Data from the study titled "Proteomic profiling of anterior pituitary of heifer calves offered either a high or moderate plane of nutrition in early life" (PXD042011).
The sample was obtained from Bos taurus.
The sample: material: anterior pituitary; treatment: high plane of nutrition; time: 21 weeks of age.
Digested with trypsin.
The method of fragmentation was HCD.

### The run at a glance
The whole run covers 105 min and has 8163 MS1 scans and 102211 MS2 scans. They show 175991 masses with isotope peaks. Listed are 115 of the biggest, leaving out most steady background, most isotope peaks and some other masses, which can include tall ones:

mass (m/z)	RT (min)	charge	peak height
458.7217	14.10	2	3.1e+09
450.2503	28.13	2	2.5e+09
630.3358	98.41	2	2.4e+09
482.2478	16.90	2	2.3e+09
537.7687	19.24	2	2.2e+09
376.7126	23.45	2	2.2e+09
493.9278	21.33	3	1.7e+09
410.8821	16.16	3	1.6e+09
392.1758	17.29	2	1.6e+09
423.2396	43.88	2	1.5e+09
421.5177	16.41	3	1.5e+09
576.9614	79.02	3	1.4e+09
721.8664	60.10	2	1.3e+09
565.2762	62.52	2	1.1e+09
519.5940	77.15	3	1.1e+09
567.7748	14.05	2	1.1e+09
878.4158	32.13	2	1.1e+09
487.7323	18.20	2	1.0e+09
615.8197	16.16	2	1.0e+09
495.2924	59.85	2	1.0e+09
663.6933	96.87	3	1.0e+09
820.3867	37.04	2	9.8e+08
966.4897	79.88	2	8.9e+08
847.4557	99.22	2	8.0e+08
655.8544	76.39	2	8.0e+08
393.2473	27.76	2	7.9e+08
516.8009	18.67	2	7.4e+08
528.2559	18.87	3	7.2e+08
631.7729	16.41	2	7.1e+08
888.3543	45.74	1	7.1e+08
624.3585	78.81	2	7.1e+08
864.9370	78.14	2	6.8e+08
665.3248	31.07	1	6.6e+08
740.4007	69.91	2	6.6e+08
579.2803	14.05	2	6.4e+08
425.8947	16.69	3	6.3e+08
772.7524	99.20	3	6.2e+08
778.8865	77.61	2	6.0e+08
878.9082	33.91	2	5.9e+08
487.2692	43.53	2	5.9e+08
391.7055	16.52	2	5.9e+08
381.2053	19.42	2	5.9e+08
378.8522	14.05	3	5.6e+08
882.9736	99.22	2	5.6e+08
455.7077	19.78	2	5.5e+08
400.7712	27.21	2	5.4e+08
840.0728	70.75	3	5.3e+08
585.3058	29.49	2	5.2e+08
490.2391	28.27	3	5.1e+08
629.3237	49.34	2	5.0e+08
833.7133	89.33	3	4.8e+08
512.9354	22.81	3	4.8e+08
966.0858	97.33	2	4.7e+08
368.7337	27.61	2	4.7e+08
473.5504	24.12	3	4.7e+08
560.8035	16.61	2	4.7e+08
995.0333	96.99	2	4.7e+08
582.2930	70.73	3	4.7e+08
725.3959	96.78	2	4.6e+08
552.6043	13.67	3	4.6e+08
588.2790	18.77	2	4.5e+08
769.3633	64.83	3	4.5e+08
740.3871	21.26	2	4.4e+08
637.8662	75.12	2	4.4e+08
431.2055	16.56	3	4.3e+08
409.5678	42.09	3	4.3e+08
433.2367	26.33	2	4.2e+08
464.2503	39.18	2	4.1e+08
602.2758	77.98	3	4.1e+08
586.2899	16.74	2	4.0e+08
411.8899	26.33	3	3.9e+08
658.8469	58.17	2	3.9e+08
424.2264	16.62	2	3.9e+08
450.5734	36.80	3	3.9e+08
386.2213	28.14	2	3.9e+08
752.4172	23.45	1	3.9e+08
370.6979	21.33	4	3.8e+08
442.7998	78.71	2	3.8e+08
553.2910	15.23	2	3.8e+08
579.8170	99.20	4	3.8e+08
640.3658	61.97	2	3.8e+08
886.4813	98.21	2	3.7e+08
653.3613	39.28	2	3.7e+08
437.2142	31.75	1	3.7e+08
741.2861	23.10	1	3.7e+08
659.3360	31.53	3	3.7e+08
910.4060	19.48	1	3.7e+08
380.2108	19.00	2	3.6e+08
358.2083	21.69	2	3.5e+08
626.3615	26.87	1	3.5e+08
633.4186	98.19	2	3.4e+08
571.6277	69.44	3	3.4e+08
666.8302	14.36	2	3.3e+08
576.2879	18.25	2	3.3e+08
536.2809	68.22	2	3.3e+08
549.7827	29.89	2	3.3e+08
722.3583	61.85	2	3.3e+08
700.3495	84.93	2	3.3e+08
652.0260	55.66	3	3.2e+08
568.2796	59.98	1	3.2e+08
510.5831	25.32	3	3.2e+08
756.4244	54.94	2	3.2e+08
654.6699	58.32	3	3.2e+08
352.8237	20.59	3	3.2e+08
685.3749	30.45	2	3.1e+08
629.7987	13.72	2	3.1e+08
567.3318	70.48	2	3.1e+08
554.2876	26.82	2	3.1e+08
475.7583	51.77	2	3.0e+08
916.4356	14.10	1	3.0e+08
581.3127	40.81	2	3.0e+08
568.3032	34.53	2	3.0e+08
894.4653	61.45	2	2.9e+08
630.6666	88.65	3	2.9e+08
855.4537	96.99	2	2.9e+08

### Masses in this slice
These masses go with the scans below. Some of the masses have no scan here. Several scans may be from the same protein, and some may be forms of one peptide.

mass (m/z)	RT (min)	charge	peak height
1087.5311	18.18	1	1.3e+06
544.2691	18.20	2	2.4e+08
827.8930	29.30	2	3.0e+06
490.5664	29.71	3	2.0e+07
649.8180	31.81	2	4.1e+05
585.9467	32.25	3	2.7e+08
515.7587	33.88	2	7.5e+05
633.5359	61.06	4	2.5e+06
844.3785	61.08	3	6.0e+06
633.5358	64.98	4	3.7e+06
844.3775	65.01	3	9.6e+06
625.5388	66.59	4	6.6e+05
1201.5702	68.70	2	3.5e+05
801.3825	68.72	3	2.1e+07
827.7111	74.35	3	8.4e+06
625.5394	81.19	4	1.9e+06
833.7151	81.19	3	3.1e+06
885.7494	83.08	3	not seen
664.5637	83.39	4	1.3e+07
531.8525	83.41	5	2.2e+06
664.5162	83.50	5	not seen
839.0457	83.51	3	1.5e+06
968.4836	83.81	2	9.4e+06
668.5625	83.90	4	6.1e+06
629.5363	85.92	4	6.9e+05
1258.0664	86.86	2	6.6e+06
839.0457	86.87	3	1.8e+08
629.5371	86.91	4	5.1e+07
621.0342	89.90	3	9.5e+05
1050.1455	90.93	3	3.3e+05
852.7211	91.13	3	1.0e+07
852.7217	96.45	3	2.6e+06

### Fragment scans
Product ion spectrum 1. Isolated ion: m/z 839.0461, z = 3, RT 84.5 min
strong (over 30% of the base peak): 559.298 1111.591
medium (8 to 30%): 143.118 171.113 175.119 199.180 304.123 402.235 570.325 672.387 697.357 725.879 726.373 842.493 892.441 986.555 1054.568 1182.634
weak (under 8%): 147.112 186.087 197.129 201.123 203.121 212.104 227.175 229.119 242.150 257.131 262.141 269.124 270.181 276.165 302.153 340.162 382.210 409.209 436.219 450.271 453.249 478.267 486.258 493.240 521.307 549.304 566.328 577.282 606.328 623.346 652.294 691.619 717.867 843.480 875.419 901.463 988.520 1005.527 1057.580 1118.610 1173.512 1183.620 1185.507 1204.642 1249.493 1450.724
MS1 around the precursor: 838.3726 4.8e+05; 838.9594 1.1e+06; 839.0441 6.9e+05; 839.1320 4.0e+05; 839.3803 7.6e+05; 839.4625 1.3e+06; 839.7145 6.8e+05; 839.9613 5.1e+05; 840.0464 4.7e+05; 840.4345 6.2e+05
Peak assignments: 147.112 -> y1 +K | 262.141 -> y2 +D | 409.209 -> y3 +F | 652.294 -> y5 +NE | 1249.493 -> y10 | 171.113 -> b2 +AV | 302.153 -> b3 +M | 901.463 -> b8 | 577.282 -> b10^2 +HD | 1185.507 -> y10-CH4SO | 143.118 -> a2
Hits:
1. AVMVSHYIHDLSSEM[Oxidation]FNEFDK (90%)
Protein: Prolactin (PRL, P01239)
Probably mixed in: LLGPNAGPDGLIPWTR, 2+, precursor 838.96. Ions: 175.119 -> y1 | 227.175 -> b2 | 276.165 -> y2 | 559.298 -> y4 | 566.328 -> b6 | 672.387 -> y5 | 842.493 -> y7 | 1054.568 -> y9 | 1111.591 -> y10 | 1182.634 -> y11

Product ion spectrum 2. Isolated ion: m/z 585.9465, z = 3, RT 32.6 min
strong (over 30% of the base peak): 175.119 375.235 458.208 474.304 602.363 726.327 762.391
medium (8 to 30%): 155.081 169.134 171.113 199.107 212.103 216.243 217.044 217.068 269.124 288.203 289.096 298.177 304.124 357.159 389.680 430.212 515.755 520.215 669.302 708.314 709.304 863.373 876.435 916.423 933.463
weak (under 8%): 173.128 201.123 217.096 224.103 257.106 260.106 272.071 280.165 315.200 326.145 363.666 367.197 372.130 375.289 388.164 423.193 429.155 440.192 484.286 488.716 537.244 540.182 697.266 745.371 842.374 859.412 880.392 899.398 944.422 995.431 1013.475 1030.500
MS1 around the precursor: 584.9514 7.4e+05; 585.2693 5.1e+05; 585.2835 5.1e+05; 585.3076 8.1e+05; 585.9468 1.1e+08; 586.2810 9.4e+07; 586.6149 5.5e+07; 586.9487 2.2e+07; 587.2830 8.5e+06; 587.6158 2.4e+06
Peak assignments: 175.119 -> y1 +R | 288.203 -> y2 +L | 375.235 -> y3 +S | 474.304 -> y4 +V | 602.363 -> y5 +Q | 762.391 -> y6 +C[Carbamidomethyl] | 876.435 -> y7 +N | 933.463 -> y8 +G | 1030.500 -> y9 +P | 515.755 -> y9^2 | 199.107 -> b2 +TP | 298.177 -> b3 +V | 458.208 -> b4 +C[Carbamidomethyl] | 669.302 -> b6 +PN | 726.327 -> b7 +G | 880.392 -> b9 +PG | 745.371 -> y6-NH3 | 859.412 -> y7-NH3 | 430.212 -> y7-NH3^2 | 916.423 -> y8-NH3 | 1013.475 -> y9-NH3 | 280.165 -> b3-H2O | 440.192 -> b4-H2O | 537.244 -> b5-H2O | 708.314 -> b7-H2O | 709.304 -> b7-NH3 | 863.373 -> b9-NH3 | 171.113 -> a2 | 155.081 -> internal-GP | 173.128 -> internal-SL-CO | 201.123 -> internal-SL | 212.103 -> internal-PN | 260.106 -> internal-VC[Carbamidomethyl] | 269.124 -> internal-PNG | 289.096 -> internal-C[Carbamidomethyl]Q | 326.145 -> internal-NGPG | 357.159 -> internal-PVC[Carbamidomethyl] | 388.164 -> internal-C[Carbamidomethyl]QV | 429.155 -> internal-C[Carbamidomethyl]PNG
Hits:
1. TPVC[Carbamidomethyl]PNGPGNC[Carbamidomethyl]QVSLR (98%)
Protein: Prolactin (PRL, P01239)

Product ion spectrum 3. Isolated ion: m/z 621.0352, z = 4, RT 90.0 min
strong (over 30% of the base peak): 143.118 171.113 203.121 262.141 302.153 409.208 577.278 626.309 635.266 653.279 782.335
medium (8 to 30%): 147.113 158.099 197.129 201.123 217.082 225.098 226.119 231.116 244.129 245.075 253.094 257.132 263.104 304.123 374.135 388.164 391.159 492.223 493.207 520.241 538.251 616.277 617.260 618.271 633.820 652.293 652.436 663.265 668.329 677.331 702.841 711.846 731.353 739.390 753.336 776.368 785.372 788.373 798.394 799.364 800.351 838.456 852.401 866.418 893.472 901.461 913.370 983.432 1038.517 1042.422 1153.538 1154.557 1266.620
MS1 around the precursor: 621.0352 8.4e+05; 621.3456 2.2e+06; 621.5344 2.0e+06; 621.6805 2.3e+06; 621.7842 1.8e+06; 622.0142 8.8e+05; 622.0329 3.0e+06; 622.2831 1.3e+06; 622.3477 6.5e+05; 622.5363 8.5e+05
Peak assignments: no ion series assigned
Hits: none found

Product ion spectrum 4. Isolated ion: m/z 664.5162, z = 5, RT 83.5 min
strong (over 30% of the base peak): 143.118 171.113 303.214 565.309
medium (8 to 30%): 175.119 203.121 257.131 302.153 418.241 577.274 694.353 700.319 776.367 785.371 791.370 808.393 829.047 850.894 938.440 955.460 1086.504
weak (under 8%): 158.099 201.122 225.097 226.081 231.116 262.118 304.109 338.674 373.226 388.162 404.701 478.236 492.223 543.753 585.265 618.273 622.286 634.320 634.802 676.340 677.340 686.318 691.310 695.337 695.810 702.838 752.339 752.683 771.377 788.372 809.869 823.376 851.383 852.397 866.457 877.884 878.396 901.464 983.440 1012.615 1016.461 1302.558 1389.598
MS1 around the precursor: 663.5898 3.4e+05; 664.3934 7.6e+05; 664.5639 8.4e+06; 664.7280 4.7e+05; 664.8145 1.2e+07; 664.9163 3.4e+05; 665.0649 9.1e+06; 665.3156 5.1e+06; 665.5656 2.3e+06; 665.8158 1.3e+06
Peak assignments: 175.119 -> y1 +R | 303.214 -> y2 +K | 418.241 -> y3 +D | 565.309 -> y4 +F | 694.353 -> y5 +E | 808.393 -> y6 +N | 404.701 -> y6^2 | 955.460 -> y7 +F | 478.236 -> y7^2 | 1086.504 -> y8 +M | 543.753 -> y8^2 | 1389.598 -> y11 +SSE | 877.884 -> y14^2 +HDL | 752.339 -> y18^3 | 785.371 -> y19^3 +V | 788.372 -> b20^3 | 676.340 -> y5-H2O | 338.674 -> y5-H2O^2 | 791.370 -> y6-NH3 | 938.440 -> y7-NH3 | 201.122 -> a2 | 143.118 -> internal-AV-CO | 171.113 -> internal-AV | 225.097 -> internal-SH | 262.118 -> internal-FN | 388.162 -> internal-SHY | 677.340 -> y5-H2O 13C
Hits:
1. DLFDRAVM[Oxidation]VSHYIHDLSSEMFNEFDKR at M+1 (95%)
Protein: Prolactin (PRL, P01239)

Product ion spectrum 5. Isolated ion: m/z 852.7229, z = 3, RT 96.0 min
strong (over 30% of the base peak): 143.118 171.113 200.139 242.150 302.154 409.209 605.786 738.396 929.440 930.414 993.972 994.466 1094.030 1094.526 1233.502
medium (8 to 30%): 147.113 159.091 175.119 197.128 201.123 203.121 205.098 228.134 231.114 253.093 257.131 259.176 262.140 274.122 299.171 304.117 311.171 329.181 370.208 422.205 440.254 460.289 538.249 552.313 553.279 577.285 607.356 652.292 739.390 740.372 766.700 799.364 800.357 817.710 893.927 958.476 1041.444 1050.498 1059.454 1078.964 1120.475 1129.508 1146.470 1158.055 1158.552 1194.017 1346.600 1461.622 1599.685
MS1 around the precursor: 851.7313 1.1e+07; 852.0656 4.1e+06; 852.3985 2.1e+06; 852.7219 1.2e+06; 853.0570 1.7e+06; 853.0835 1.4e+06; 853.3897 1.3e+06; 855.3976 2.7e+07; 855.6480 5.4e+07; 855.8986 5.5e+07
Against scan 1, the neutral mass is about 41.03 Da heavier. The peaks in common include that scan's b2, b3, y1, y2, y3 and y5.
Peak assignments: 147.113 -> y1 +K | 262.140 -> y2 +D | 409.209 -> y3 +F | 538.249 -> y4 +E | 652.292 -> y5 +N | 799.364 -> y6 +F | 930.414 -> y7 +M | 1059.454 -> y8 +E | 1146.470 -> y9 +S | 1233.502 -> y10 +S | 1346.600 -> y11 +L | 1461.622 -> y12 +D | 171.113 -> b2 +AV | 302.154 -> b3 +M | 958.476 -> b8 | 605.786 -> b10^2 +HD | 1041.444 -> y8-H2O | 143.118 -> a2
Hits:
1. AVMVSH[Carbamidomethyl]YIHDLSSEMFNEFDK (65%)
2. AVMVSHYIH[Carbamidomethyl]DLSSEMFNEFDK (5%)
3. other (30%)
These differ only in where the modification sits.
Protein: Prolactin (PRL, P01239), if the peptide is right

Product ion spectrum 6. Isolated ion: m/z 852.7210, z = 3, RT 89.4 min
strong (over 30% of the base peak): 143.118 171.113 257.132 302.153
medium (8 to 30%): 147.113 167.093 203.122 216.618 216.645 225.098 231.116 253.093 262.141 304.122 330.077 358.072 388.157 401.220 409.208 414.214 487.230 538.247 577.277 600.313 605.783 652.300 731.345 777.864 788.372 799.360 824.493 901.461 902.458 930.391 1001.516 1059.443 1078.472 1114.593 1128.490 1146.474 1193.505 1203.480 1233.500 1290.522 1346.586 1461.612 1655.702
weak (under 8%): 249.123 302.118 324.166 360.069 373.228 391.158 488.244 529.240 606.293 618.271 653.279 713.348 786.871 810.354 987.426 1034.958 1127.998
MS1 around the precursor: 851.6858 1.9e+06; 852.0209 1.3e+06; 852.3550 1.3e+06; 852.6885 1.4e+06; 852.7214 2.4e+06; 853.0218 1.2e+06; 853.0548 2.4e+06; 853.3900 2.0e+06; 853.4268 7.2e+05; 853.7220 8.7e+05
Peak assignments: no ion series assigned
Hits: unassigned

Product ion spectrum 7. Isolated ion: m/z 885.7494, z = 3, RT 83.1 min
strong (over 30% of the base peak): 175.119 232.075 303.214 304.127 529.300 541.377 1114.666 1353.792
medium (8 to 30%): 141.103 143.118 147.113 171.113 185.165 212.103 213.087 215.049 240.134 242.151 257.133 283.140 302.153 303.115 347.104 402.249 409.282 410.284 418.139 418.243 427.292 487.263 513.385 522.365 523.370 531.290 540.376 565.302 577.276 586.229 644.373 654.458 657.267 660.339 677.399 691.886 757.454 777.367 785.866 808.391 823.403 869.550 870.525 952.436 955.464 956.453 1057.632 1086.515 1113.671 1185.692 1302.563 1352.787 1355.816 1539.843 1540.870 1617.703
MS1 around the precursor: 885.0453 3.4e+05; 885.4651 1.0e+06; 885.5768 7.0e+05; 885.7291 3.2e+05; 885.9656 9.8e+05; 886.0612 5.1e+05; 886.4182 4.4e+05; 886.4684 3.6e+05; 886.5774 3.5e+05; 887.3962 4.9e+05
Compared with scan 1, this peptide measures about 140.11 Da heavier. The peaks in common include that scan's b2, b3 and b10^2.
Peak assignments: 175.119 -> y1 +R | 303.214 -> y2 +K | 418.243 -> y3 +D | 565.302 -> y4 +F | 808.391 -> y6 +NE | 955.464 -> y7 +F | 1086.515 -> y8 +M | 1302.563 -> y10 +SE | 1617.703 -> y13 +DLS | 171.113 -> b2 +AV | 302.153 -> b3 +M | 577.276 -> b10^2 | 143.118 -> a2
Hits:
1. AVMVSHYIHDLSSEMFNEFDKR (99%)
Protein: Prolactin (PRL, P01239)
Probably mixed in: AC[Carbamidomethyl]ADPAAGSVILLENLR, 2+, precursor 885.46. Ions: 232.075 -> b2 | 303.115 -> b3 | 418.139 -> b4 | 531.290 -> y4 | 586.229 -> b6 | 644.373 -> y5 | 657.267 -> b7 | 757.454 -> y6 | 1352.787 -> y13

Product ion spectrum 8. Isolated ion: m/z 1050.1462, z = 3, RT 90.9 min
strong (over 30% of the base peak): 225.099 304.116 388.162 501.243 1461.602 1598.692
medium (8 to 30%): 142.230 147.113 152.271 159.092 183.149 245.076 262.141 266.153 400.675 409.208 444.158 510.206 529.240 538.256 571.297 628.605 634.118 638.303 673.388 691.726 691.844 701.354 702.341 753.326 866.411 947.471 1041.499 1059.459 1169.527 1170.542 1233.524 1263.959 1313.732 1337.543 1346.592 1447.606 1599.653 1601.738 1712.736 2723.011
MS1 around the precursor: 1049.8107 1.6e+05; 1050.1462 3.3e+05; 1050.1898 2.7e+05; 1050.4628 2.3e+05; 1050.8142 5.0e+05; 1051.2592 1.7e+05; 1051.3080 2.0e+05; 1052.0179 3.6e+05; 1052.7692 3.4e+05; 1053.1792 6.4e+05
Peak assignments: 147.113 -> y1 +K | 262.141 -> y2 +D | 409.208 -> y3 +F | 538.256 -> y4 +E | 1059.459 -> y8 | 1233.524 -> y10 +SS | 1346.592 -> y11 +L | 1461.602 -> y12 +D | 1598.692 -> y13 +H | 304.116 -> internal-SSE | 388.162 -> internal-SHY | 529.240 -> internal-YIHD
Hits:
1. DLFDRAVMVSHYIHDLSSEMFNEFDK at M+3 (85%)
2. DLFDRAVMVSHYIHDLSSEMFN[Deamidated]EFDK at M+2 (5%)
The extra dalton could be deamidation or an isotope peak.
Protein: Prolactin (PRL, P01239)

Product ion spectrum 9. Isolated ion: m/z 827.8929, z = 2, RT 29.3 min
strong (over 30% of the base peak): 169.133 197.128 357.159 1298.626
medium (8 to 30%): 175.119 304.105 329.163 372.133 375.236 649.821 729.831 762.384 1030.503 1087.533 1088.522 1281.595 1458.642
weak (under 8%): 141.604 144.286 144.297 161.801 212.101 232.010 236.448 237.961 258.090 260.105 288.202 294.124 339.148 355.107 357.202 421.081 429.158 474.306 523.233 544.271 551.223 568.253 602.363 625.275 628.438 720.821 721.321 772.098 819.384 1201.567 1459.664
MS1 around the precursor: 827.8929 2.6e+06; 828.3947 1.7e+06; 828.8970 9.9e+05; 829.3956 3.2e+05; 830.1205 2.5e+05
Compared with scan 2, this peptide measures about 101.05 Da lighter. Recurring here: scan 2's y1, y2, y3, y4, y5, y6 and y9. Shifted by that mass: that scan's b3 to 197.128 (b2 here), b4 to 357.159 (b3 here), b6 to 568.253 (b5 here), b7 to 625.275 (b6 here).
Peak assignments: 175.119 -> y1 +R | 288.202 -> y2 +L | 375.236 -> y3 +S | 474.306 -> y4 +V | 602.363 -> y5 +Q | 762.384 -> y6 +C[Carbamidomethyl] | 1030.503 -> y9 +PGN | 1087.533 -> y10 +G | 544.271 -> y10^2 | 1201.567 -> y11 +N | 1298.626 -> y12 +P | 649.821 -> y12^2 | 1458.642 -> y13 +C[Carbamidomethyl] | 729.831 -> y13^2 | 197.128 -> b2 +PV | 357.159 -> b3 +C[Carbamidomethyl] | 568.253 -> b5 +PN | 625.275 -> b6 +G | 1281.595 -> y12-NH3 | 720.821 -> y13-H2O^2 | 721.321 -> y13-NH3^2 | 339.148 -> b3-H2O | 551.223 -> b5-NH3 | 169.133 -> a2 | 329.163 -> a3 | 819.384 -> precursor-NH3^2 | 212.101 -> internal-PN | 258.090 -> internal-C[Carbamidomethyl]P | 260.105 -> internal-VC[Carbamidomethyl] | 372.133 -> internal-C[Carbamidomethyl]PN | 429.158 -> internal-C[Carbamidomethyl]PNG
Hits:
1. PVC[Carbamidomethyl]PNGPGNC[Carbamidomethyl]QVSLR (99%)
Protein: Prolactin (PRL, P01239)

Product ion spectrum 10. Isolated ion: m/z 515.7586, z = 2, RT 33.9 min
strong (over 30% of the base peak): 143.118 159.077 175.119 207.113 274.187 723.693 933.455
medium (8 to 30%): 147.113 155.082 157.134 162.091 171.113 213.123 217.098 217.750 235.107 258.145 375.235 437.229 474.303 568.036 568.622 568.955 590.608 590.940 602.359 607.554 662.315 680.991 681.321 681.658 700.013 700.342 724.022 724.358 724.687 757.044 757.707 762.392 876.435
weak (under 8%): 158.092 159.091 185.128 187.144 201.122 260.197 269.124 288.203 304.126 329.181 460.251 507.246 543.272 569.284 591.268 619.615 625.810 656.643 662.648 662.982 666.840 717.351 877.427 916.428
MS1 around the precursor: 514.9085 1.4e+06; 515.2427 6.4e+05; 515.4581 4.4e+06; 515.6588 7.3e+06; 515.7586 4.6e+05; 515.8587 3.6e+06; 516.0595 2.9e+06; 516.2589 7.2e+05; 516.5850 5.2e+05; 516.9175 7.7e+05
Compared with scan 9, this peptide measures about 624.27 Da lighter. Recurring here: that scan's y1, y2, y3, y4, y5 and y6.
Peak assignments: 175.119 -> y1 +R | 288.203 -> y2 +L | 375.235 -> y3 +S | 474.303 -> y4 +V | 602.359 -> y5 +Q | 762.392 -> y6 +C[Carbamidomethyl] | 876.435 -> y7 +N | 933.455 -> y8 +G | 155.082 -> b2 +PG | 269.124 -> b3 +N | 158.092 -> y1-NH3 | 916.428 -> y8-NH3 | 507.246 -> precursor-NH3^2
Hits:
1. PGNC[Carbamidomethyl]QVSLR (99%)
Protein: Prolactin (PRL, P01239)

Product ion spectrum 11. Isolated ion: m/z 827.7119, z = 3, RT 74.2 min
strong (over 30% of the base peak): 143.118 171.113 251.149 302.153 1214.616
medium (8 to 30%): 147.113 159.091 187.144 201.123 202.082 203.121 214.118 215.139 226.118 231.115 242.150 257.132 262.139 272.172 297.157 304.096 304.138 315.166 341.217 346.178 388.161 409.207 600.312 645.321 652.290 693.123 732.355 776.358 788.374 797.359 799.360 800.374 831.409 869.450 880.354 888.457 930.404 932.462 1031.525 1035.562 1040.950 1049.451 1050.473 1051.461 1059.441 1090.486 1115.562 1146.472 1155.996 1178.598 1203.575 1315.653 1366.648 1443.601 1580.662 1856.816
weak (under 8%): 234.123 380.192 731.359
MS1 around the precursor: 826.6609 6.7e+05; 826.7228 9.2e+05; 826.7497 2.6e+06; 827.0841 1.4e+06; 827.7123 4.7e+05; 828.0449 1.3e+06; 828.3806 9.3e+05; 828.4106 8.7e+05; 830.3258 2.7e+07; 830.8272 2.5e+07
Against scan 1, the neutral mass is about 34.00 Da lighter. The peaks in common include scan 1's b2, b3, y1, y2, y3 and y5.
Peak assignments: 147.113 -> y1 +K | 262.139 -> y2 +D | 409.207 -> y3 +F | 652.290 -> y5 +NE | 799.360 -> y6 +F | 930.404 -> y7 +M | 1059.441 -> y8 +E | 1146.472 -> y9 +S | 1443.601 -> y12 +D[Dehydrated]LS | 1580.662 -> y13 +H | 1856.816 -> y15 +YI | 1040.950 -> y17^2 +SH | 1090.486 -> y18^2 +V | 1155.996 -> y19^2 +M | 171.113 -> b2 +AV | 302.153 -> b3 +M | 788.374 -> b7 | 776.358 -> b14^2 | 143.118 -> a2 | 201.123 -> internal-LS | 203.121 -> internal-VM-CO | 231.115 -> internal-VM | 251.149 -> internal-IH | 388.161 -> internal-SHY
Hits:
1. AVMVSHYIHD[Dehydrated]LSSEMFNEFDK (55%)
2. AVMVSHYIHDLS[Dehydrated]SEMFNEFDK (30%)
3. other (15%)
These differ only in where the modification sits.
Protein: Prolactin (PRL, P01239)

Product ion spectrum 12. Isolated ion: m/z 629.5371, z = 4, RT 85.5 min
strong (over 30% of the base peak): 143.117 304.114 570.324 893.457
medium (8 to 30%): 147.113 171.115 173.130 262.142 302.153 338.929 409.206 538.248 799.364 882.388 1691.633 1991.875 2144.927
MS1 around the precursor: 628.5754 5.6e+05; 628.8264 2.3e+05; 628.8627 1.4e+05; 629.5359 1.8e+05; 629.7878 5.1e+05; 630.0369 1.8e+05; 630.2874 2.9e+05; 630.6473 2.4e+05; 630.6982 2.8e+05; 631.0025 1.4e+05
Same neutral mass as scan 1, in a different charge state. Shared peaks include that scan's b2, b3, y1, y2 and y3.
Peak assignments: 147.113 -> y1 +K | 262.142 -> y2 +D | 409.206 -> y3 +F | 538.248 -> y4 +E | 799.364 -> y6 +FN | 171.115 -> b2 +AV | 302.153 -> b3 +M | 143.117 -> a2 | 304.114 -> internal-SSE
Hits:
1. AVMVSHYIHDLSSEM[Oxidation]FNEFDK (85%)
2. AVM[Oxidation]VSHYIHDLSSEMFNEFDK (5%)
These differ only in where the modification sits.
Protein: Prolactin (PRL, P01239)

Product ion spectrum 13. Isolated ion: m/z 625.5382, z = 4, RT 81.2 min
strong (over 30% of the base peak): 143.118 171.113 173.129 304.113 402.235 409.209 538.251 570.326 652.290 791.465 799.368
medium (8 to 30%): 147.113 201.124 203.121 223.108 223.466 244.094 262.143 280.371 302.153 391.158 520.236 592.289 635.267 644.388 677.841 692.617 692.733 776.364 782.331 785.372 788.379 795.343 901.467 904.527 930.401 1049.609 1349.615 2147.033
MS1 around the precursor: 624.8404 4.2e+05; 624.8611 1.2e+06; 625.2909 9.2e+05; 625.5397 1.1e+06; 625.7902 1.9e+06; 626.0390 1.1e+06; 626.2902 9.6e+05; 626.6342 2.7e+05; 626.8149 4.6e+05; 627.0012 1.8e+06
Relative to scan 1, the neutral mass is about 15.99 Da lighter. Shared peaks include that scan's b2, b3, b8, y1, y2, y3 and y5.
Peak assignments: 147.113 -> y1 +K | 262.143 -> y2 +D | 409.209 -> y3 +F | 538.251 -> y4 +E | 652.290 -> y5 +N | 799.368 -> y6 +F | 930.401 -> y7 +M | 171.113 -> b2 +AV | 302.153 -> b3 +M | 788.379 -> b7 | 901.467 -> b8 +I | 785.372 -> b14^2 | 520.236 -> y4-H2O | 635.267 -> y5-NH3 | 782.331 -> y6-NH3 | 776.364 -> b14-H2O^2 | 143.118 -> a2 | 173.129 -> internal-LS-CO | 201.124 -> internal-LS | 244.094 -> internal-NE | 304.113 -> internal-SSE
Hits:
1. AVMVSHYIHDLSSEMFNEFDK (99%)
Protein: Prolactin (PRL, P01239)

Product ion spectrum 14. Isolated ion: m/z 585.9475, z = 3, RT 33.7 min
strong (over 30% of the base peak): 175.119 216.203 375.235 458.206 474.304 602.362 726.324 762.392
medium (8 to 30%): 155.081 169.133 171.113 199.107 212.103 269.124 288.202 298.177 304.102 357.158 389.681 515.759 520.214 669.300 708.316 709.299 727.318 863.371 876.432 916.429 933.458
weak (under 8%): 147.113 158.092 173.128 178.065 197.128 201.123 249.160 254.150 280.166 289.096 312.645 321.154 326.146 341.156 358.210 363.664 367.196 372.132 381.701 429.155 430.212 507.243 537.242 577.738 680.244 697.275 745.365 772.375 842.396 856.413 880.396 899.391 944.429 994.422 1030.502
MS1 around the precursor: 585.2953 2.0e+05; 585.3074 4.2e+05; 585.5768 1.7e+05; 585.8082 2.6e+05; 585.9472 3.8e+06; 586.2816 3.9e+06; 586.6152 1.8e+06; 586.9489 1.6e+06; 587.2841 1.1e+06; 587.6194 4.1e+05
The same precursor as scan 2. The peaks in common include scan 2's y3, y4, y5, y6, y7, y8, y9 and y9^2.
Peak assignments: 175.119 -> y1 +R | 288.202 -> y2 +L | 375.235 -> y3 +S | 474.304 -> y4 +V | 602.362 -> y5 +Q | 762.392 -> y6 +C[Carbamidomethyl] | 381.701 -> y6^2 | 876.432 -> y7 +N | 933.458 -> y8 +G | 1030.502 -> y9 +P | 515.759 -> y9^2 | 199.107 -> b2 +TP | 298.177 -> b3 +V | 458.206 -> b4 +C[Carbamidomethyl] | 669.300 -> b6 +PN | 726.324 -> b7 +G | 880.396 -> b9 +PG | 158.092 -> y1-NH3 | 358.210 -> y3-NH3 | 745.365 -> y6-NH3 | 430.212 -> y7-NH3^2 | 916.429 -> y8-NH3 | 507.243 -> y9-NH3^2 | 280.166 -> b3-H2O | 708.316 -> b7-H2O | 709.299 -> b7-NH3 | 863.371 -> b9-NH3 | 171.113 -> a2 | 155.081 -> internal-GP | 169.133 -> internal-PV-CO | 173.128 -> internal-SL-CO | 197.128 -> internal-PV | 201.123 -> internal-SL | 212.103 -> internal-PN | 269.124 -> internal-PNG | 289.096 -> internal-C[Carbamidomethyl]Q | 326.146 -> internal-NGPG | 357.158 -> internal-PVC[Carbamidomethyl] | 372.132 -> internal-C[Carbamidomethyl]PN | 429.155 -> internal-C[Carbamidomethyl]PNG | 537.242 -> internal-PNGPGN
Hits:
1. TPVC[Carbamidomethyl]PNGPGNC[Carbamidomethyl]QVSLR (95%)
Protein: Prolactin (PRL, P01239)

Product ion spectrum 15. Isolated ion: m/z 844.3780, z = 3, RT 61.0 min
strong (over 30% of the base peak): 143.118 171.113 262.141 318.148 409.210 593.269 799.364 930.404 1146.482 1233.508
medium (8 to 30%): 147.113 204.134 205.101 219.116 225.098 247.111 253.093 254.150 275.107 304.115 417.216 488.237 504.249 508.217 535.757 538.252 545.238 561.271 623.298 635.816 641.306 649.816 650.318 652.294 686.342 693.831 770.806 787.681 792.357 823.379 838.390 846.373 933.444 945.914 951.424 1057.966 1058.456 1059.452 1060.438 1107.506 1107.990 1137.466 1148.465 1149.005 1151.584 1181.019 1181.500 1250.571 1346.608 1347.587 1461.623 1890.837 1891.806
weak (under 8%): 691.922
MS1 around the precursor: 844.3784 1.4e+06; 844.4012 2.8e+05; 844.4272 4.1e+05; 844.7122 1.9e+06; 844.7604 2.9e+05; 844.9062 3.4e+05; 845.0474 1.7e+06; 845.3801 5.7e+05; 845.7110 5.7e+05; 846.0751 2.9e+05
Relative to scan 12, this peptide measures about 15.99 Da heavier. The peaks in common include scan 12's b2, y1, y2, y3, y4 and y6. Moved by the same mass: scan 12's b3 to 318.148.
Peak assignments: 147.113 -> y1 +K | 262.141 -> y2 +D | 409.210 -> y3 +F | 538.252 -> y4 +E | 652.294 -> y5 +N | 799.364 -> y6 +F | 930.404 -> y7 +M | 1059.452 -> y8 +E | 1146.482 -> y9 +S | 1233.508 -> y10 +S | 1346.608 -> y11 +L | 1461.623 -> y12 +D | 1890.837 -> y15 +YIH[Oxidation] | 945.914 -> y15^2 | 1057.966 -> y17^2 +SH | 1107.506 -> y18^2 +V | 1181.019 -> y19^2 +M[Oxidation] | 787.681 -> y19^3 | 171.113 -> b2 +AV | 318.148 -> b3 +M[Oxidation] | 417.216 -> b4 +V | 504.249 -> b5 +S | 641.306 -> b6 +H | 535.757 -> b9^2 +YIH[Oxidation] | 593.269 -> b10^2 +D | 649.816 -> b11^2 +L | 254.150 -> b3-CH4SO | 623.298 -> b6-H2O | 792.357 -> b14-H2O^2 | 143.118 -> a2 | 838.390 -> precursor-H2O^3 | 219.116 -> internal-VM[Oxidation]-CO | 225.098 -> internal-SH | 247.111 -> internal-VM[Oxidation] | 304.115 -> internal-SSE | 545.238 -> internal-YIH[Oxidation]D | 650.318 -> b11^2 13C
Hits:
1. AVM[Oxidation]VSHYIH[Oxidation]DLSSEMFNEFDK (98%)
Protein: Prolactin (PRL, P01239)

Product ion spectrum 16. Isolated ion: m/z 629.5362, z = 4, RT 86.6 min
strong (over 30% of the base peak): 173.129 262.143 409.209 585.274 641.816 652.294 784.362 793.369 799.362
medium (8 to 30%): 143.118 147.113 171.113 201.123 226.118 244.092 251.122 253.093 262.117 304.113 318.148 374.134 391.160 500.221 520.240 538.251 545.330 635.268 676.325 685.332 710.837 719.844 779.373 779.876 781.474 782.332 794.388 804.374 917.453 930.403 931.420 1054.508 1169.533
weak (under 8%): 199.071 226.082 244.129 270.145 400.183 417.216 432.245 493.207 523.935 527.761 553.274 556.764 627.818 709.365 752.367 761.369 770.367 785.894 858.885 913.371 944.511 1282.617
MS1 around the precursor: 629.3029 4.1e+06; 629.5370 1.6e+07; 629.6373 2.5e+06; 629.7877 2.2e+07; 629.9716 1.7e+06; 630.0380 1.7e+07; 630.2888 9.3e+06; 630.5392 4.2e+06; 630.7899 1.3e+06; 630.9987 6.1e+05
The same neutral mass as scan 1, at another charge, but 2 min later. A modification may sit on another residue here, which would move the fragments between the two sites. The peaks in common include scan 1's b2, y1, y2, y3 and y5.
Peak assignments: 147.113 -> y1 +K | 262.143 -> y2 +D | 409.209 -> y3 +F | 538.251 -> y4 +E | 652.294 -> y5 +N | 799.362 -> y6 +F | 400.183 -> y6^2 | 930.403 -> y7 +M | 171.113 -> b2 +AV | 318.148 -> b3 +M[Oxidation] | 417.216 -> b4 +V | 804.374 -> b7 +SHY | 917.453 -> b8 +I | 1054.508 -> b9 +H | 527.761 -> b9^2 | 1169.533 -> b10 +D | 585.274 -> b10^2 | 1282.617 -> b11 +L | 641.816 -> b11^2 | 685.332 -> b12^2 +S | 793.369 -> b14^2 +SE | 858.885 -> b15^2 +M | 244.129 -> y2-H2O | 520.240 -> y4-H2O | 635.268 -> y5-NH3 | 913.371 -> y7-NH3 | 676.325 -> b12-H2O^2 | 719.844 -> b13-H2O^2 | 784.362 -> b14-H2O^2 | 143.118 -> a2 | 173.129 -> internal-LS-CO | 201.123 -> internal-LS | 226.082 -> internal-NE-H2O | 244.092 -> internal-NE | 253.093 -> internal-HD | 262.117 -> internal-FN | 304.113 -> internal-SSE | 391.160 -> internal-FNE
Hits:
1. AVM[Oxidation]VSHYIHDLSSEMFNEFDK (99%)
Protein: Prolactin (PRL, P01239)

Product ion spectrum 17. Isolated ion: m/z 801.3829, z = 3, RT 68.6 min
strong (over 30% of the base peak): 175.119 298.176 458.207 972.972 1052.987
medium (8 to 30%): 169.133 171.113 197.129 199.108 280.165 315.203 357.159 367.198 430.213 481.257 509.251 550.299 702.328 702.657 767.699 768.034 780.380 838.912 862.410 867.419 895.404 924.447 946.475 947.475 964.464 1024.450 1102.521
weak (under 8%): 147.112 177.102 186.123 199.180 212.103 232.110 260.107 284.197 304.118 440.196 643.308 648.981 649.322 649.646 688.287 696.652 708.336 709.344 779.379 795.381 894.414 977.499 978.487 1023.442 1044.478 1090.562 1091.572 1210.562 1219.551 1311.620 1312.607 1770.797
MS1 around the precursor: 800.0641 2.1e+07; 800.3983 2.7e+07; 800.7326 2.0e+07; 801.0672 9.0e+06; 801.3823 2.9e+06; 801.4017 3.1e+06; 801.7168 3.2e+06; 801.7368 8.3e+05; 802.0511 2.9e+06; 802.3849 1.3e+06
Relative to scan 14, the neutral mass is about 646.31 Da heavier. Shared peaks include that scan's b2, b3, b4 and y1. Moved by the same mass, divided by the ion's charge: scan 14's y9^2 to 838.912 (y14^2 here).
Peak assignments: 175.119 -> y1 +R | 550.299 -> y4 +LFD | 838.912 -> y14^2 | 867.419 -> y15^2 +G | 924.447 -> y16^2 +N | 972.972 -> y17^2 +P | 1052.987 -> y18^2 +C[Carbamidomethyl] | 702.328 -> y18^3 | 1102.521 -> y19^2 +V | 767.699 -> y20^3 +P | 199.108 -> b2 +TP | 298.176 -> b3 +V | 458.207 -> b4 +C[Carbamidomethyl] | 964.464 -> y17-NH3^2 | 1044.478 -> y18-NH3^2 | 280.165 -> b3-H2O | 440.196 -> b4-H2O | 171.113 -> a2 | 430.213 -> a4 | 795.381 -> precursor-H2O^3 | 169.133 -> internal-PV-CO | 197.129 -> internal-PV | 212.103 -> internal-PN | 232.110 -> internal-VC[Carbamidomethyl]-CO | 260.107 -> internal-VC[Carbamidomethyl] | 357.159 -> internal-PVC[Carbamidomethyl] | 702.657 -> y18^3 13C | 768.034 -> y20^3 13C
Hits:
1. TPVC[Carbamidomethyl]PNGPGNC[Carbamidomethyl]QVSLRDLFDR (90%)
Protein: Prolactin (PRL, P01239)

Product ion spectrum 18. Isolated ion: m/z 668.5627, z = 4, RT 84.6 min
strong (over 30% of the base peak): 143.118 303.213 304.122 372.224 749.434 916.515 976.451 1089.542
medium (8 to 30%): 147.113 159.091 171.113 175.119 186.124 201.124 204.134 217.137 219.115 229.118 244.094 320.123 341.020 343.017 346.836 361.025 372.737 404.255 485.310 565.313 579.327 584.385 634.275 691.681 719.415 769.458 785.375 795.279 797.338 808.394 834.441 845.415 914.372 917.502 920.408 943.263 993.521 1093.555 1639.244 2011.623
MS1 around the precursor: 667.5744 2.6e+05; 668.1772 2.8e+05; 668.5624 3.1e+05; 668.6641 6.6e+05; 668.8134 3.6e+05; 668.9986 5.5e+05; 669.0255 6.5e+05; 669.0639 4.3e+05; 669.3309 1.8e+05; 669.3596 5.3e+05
Relative to scan 7, this peptide measures about 16.00 Da heavier. Recurring here: that scan's b2, y1, y2, y4 and y6.
Peak assignments: 175.119 -> y1 +R | 303.213 -> y2 +K | 565.313 -> y4 +FD | 808.394 -> y6 +NE | 171.113 -> b2 +AV | 785.375 -> b14^2 | 143.118 -> a2
Hits:
1. AVMVSHYIHDLSSEM[Oxidation]FNEFDKR (80%)
2. AVM[Oxidation]VSHYIHDLSSEMFNEFDKR (10%)
These differ only in where the modification sits.
Protein: Prolactin (PRL, P01239)
Probably mixed in: RLLEGM[Oxidation]EMIFGQVIPGAK, 3+, precursor 669.02. Ions: 147.113 -> y1 | 372.224 -> y4 | 485.310 -> y5 | 769.458 -> y8 | 845.415 -> b7 | 1089.542 -> b9

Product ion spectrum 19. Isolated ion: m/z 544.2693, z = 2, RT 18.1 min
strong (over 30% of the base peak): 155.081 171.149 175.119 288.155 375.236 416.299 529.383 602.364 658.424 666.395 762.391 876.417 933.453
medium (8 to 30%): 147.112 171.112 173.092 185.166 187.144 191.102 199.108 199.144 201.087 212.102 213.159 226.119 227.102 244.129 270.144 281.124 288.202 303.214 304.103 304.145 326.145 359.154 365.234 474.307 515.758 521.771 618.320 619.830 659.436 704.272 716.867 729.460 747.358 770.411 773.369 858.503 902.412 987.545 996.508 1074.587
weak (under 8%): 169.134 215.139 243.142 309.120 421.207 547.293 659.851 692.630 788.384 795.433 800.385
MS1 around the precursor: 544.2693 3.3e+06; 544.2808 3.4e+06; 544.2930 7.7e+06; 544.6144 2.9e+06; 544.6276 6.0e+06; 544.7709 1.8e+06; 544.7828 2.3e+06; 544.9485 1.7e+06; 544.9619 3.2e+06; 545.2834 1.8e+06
Relative to scan 10, the neutral mass is about 57.02 Da heavier. Shared peaks include scan 10's y1, y2, y3, y4, y5, y6 and y8. Moved by the same mass: that scan's b2 to 212.102 (b3 here), b3 to 326.145 (b4 here).
Peak assignments: 175.119 -> y1 +R | 288.202 -> y2 +L | 375.236 -> y3 +S | 474.307 -> y4 +V | 602.364 -> y5 +Q | 762.391 -> y6 +C[Carbamidomethyl] | 933.453 -> y8 +GN | 515.758 -> y9^2 +P | 155.081 -> b2 +GP | 212.102 -> b3 +G | 326.145 -> b4 +N | 309.120 -> b4-NH3
Hits:
1. GPGNC[Carbamidomethyl]QVSLR (99%)
Protein: Prolactin (PRL, P01239)

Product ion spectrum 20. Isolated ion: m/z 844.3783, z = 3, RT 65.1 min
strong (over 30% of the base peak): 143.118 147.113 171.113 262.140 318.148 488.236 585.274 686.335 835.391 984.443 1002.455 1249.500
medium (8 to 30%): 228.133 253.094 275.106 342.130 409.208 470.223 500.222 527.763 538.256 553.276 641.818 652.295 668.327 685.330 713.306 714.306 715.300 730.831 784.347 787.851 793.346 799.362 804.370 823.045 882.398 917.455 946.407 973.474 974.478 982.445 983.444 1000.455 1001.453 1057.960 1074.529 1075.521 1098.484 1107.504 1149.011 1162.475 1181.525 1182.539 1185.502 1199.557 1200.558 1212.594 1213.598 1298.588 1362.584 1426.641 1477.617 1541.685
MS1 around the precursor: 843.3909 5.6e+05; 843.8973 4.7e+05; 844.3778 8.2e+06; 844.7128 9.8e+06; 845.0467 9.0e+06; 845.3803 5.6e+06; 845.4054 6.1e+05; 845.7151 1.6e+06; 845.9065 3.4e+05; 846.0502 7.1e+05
Same precursor as scan 15, but 4 min later. A modification may sit on another residue here, which would move the fragments between the two sites. Recurring here: scan 15's y1, y2, y3, y4, y5, y6, y17^2 and y18^2.
Peak assignments: 147.113 -> y1 +K | 262.140 -> y2 +D | 409.208 -> y3 +F | 538.256 -> y4 +E | 652.295 -> y5 +N | 799.362 -> y6 +F | 946.407 -> y7 +M[Oxidation] | 1162.475 -> y9 +SE | 1249.500 -> y10 +S | 1362.584 -> y11 +L | 1477.617 -> y12 +D | 1057.960 -> y17^2 | 1107.504 -> y18^2 +V | 171.113 -> b2 +AV | 318.148 -> b3 +M[Oxidation] | 804.370 -> b7 | 917.455 -> b8 +I | 527.763 -> b9^2 +H | 585.274 -> b10^2 +D | 641.818 -> b11^2 +L | 685.330 -> b12^2 +S | 882.398 -> y7-CH4SO | 1185.502 -> y10-CH4SO | 1298.588 -> y11-CH4SO | 1098.484 -> y18-H2O^2 | 143.118 -> a2 | 823.045 -> precursor-CH4SO^3 | 253.094 -> internal-HD
Hits:
1. AVM[Oxidation]VSHYIHDLSSEM[Oxidation]FNEFDK (99%)
Protein: Prolactin (PRL, P01239)

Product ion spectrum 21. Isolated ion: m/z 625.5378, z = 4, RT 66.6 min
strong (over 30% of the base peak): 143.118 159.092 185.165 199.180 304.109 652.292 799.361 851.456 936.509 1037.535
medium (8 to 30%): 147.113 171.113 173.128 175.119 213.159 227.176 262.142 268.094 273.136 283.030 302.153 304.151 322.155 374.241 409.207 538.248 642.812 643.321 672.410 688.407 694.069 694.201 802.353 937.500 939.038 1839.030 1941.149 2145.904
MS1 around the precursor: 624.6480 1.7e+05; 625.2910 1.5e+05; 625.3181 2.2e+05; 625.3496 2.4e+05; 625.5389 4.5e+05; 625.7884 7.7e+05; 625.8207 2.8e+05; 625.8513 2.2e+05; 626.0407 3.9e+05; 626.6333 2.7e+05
The same precursor as scan 13, but 15 min earlier. The peaks in common include that scan's b2, b3, y1, y2, y3, y4, y5 and y6.
Peak assignments: 147.113 -> y1 +K | 262.142 -> y2 +D | 409.207 -> y3 +F | 538.248 -> y4 +E | 652.292 -> y5 +N | 799.361 -> y6 +F | 171.113 -> b2 +AV | 302.153 -> b3 +M | 304.151 -> b6-H2O^2 | 143.118 -> a2
Hits:
1. AVMVSHYIHDLSSEMFNEFDK (90%)
Protein: Prolactin (PRL, P01239)

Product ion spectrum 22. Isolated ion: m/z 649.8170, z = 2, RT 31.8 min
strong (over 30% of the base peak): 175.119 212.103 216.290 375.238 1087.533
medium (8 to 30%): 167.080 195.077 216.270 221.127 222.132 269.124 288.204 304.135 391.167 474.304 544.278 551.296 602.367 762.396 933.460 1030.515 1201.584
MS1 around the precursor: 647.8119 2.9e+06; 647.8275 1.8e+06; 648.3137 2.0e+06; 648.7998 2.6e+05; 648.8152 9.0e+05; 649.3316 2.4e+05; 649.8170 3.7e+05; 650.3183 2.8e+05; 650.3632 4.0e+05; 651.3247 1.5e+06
Relative to scan 19, the neutral mass is about 211.10 Da heavier. The peaks in common include that scan's y1, y2, y3, y4, y5, y6 and y8.
Peak assignments: 175.119 -> y1 +R | 288.204 -> y2 +L | 375.238 -> y3 +S | 474.304 -> y4 +V | 602.367 -> y5 +Q | 762.396 -> y6 +C[Carbamidomethyl] | 933.460 -> y8 +GN | 1030.515 -> y9 +P | 1087.533 -> y10 +G | 544.278 -> y10^2 | 1201.584 -> y11 +N | 212.103 -> b2 +PN | 269.124 -> b3 +G | 195.077 -> b2-NH3
Hits:
1. PNGPGNC[Carbamidomethyl]QVSLR (99%)
Protein: Prolactin (PRL, P01239)

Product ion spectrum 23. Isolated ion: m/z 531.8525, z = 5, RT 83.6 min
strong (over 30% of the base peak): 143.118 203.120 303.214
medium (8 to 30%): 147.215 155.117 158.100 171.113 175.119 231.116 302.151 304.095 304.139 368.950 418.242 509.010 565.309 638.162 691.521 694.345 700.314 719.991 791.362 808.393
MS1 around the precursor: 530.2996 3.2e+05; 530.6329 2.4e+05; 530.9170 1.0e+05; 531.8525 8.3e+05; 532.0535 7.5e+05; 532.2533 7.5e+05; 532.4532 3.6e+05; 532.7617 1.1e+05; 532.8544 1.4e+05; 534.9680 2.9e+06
Same neutral mass as scan 7, in a different charge state and at about the same time. Shared peaks include that scan's b2, b3, y1, y2, y3, y4 and y6.
Peak assignments: 175.119 -> y1 +R | 303.214 -> y2 +K | 418.242 -> y3 +D | 565.309 -> y4 +F | 694.345 -> y5 +E | 808.393 -> y6 +N | 171.113 -> b2 +AV | 302.151 -> b3 +M | 791.362 -> y6-NH3 | 143.118 -> a2 | 203.120 -> internal-VM-CO | 231.116 -> internal-VM
Hits:
1. AVMVSHYIHDLSSEMFNEFDKR (90%)
Protein: Prolactin (PRL, P01239)

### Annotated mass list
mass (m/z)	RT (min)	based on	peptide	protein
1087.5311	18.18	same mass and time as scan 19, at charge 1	GPGNC[Carbamidomethyl]QVSLR	PRL
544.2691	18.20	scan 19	GPGNC[Carbamidomethyl]QVSLR	PRL
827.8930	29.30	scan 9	PVC[Carbamidomethyl]PNGPGNC[Carbamidomethyl]QVSLR	PRL
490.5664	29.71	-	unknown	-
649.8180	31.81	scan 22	PNGPGNC[Carbamidomethyl]QVSLR	PRL
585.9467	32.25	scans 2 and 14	TPVC[Carbamidomethyl]PNGPGNC[Carbamidomethyl]QVSLR	PRL
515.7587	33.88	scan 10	PGNC[Carbamidomethyl]QVSLR	PRL
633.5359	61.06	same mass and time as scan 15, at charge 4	AVM[Oxidation]VSHYIH[Oxidation]DLSSEMFNEFDK	PRL
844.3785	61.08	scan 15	AVM[Oxidation]VSHYIH[Oxidation]DLSSEMFNEFDK	PRL
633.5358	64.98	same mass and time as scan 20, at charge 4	AVM[Oxidation]VSHYIHDLSSEM[Oxidation]FNEFDK	PRL
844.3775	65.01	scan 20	AVM[Oxidation]VSHYIHDLSSEM[Oxidation]FNEFDK	PRL
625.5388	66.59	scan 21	AVMVSHYIHDLSSEMFNEFDK	PRL
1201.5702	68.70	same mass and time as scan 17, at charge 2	TPVC[Carbamidomethyl]PNGPGNC[Carbamidomethyl]QVSLRDLFDR	PRL
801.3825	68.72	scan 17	TPVC[Carbamidomethyl]PNGPGNC[Carbamidomethyl]QVSLRDLFDR	PRL
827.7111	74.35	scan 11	AVMVSHYIHD[Dehydrated]LSSEMFNEFDK (site uncertain)	PRL
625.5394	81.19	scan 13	AVMVSHYIHDLSSEMFNEFDK	PRL
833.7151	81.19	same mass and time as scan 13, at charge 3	AVMVSHYIHDLSSEMFNEFDK	PRL
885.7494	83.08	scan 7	AVMVSHYIHDLSSEMFNEFDKR	PRL
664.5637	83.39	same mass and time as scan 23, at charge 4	AVMVSHYIHDLSSEMFNEFDKR	PRL
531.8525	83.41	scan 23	AVMVSHYIHDLSSEMFNEFDKR	PRL
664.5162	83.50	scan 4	DLFDRAVM[Oxidation]VSHYIHDLSSEMFNEFDKR at M+1	PRL
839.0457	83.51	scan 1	AVMVSHYIHDLSSEM[Oxidation]FNEFDK	PRL
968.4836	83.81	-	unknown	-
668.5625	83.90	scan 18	AVMVSHYIHDLSSEM[Oxidation]FNEFDKR (site uncertain)	PRL
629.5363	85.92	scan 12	AVMVSHYIHDLSSEM[Oxidation]FNEFDK (site uncertain)	PRL
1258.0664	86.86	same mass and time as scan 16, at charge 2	AVM[Oxidation]VSHYIHDLSSEMFNEFDK	PRL
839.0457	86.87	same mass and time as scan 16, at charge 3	AVM[Oxidation]VSHYIHDLSSEMFNEFDK	PRL
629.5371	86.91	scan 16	AVM[Oxidation]VSHYIHDLSSEMFNEFDK	PRL
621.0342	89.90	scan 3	unknown	-
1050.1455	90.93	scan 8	DLFDRAVMVSHYIHDLSSEMFNEFDK at M+3	PRL
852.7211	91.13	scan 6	unknown	-
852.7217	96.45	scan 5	AVMVSH[Carbamidomethyl]YIHDLSSEMFNEFDK (uncertain)	PRL, if the peptide is right

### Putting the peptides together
- Scans 1, 2, 4, 7, 8, 9, 10, 11, 12, 13, 14, 15, 16, 17, 18, 19, 20, 21, 22 and 23: 10 peptides of Prolactin (PRL, P01239). These scans cover residues 31-73 of its 229 residues. Scan 5 may belong here too.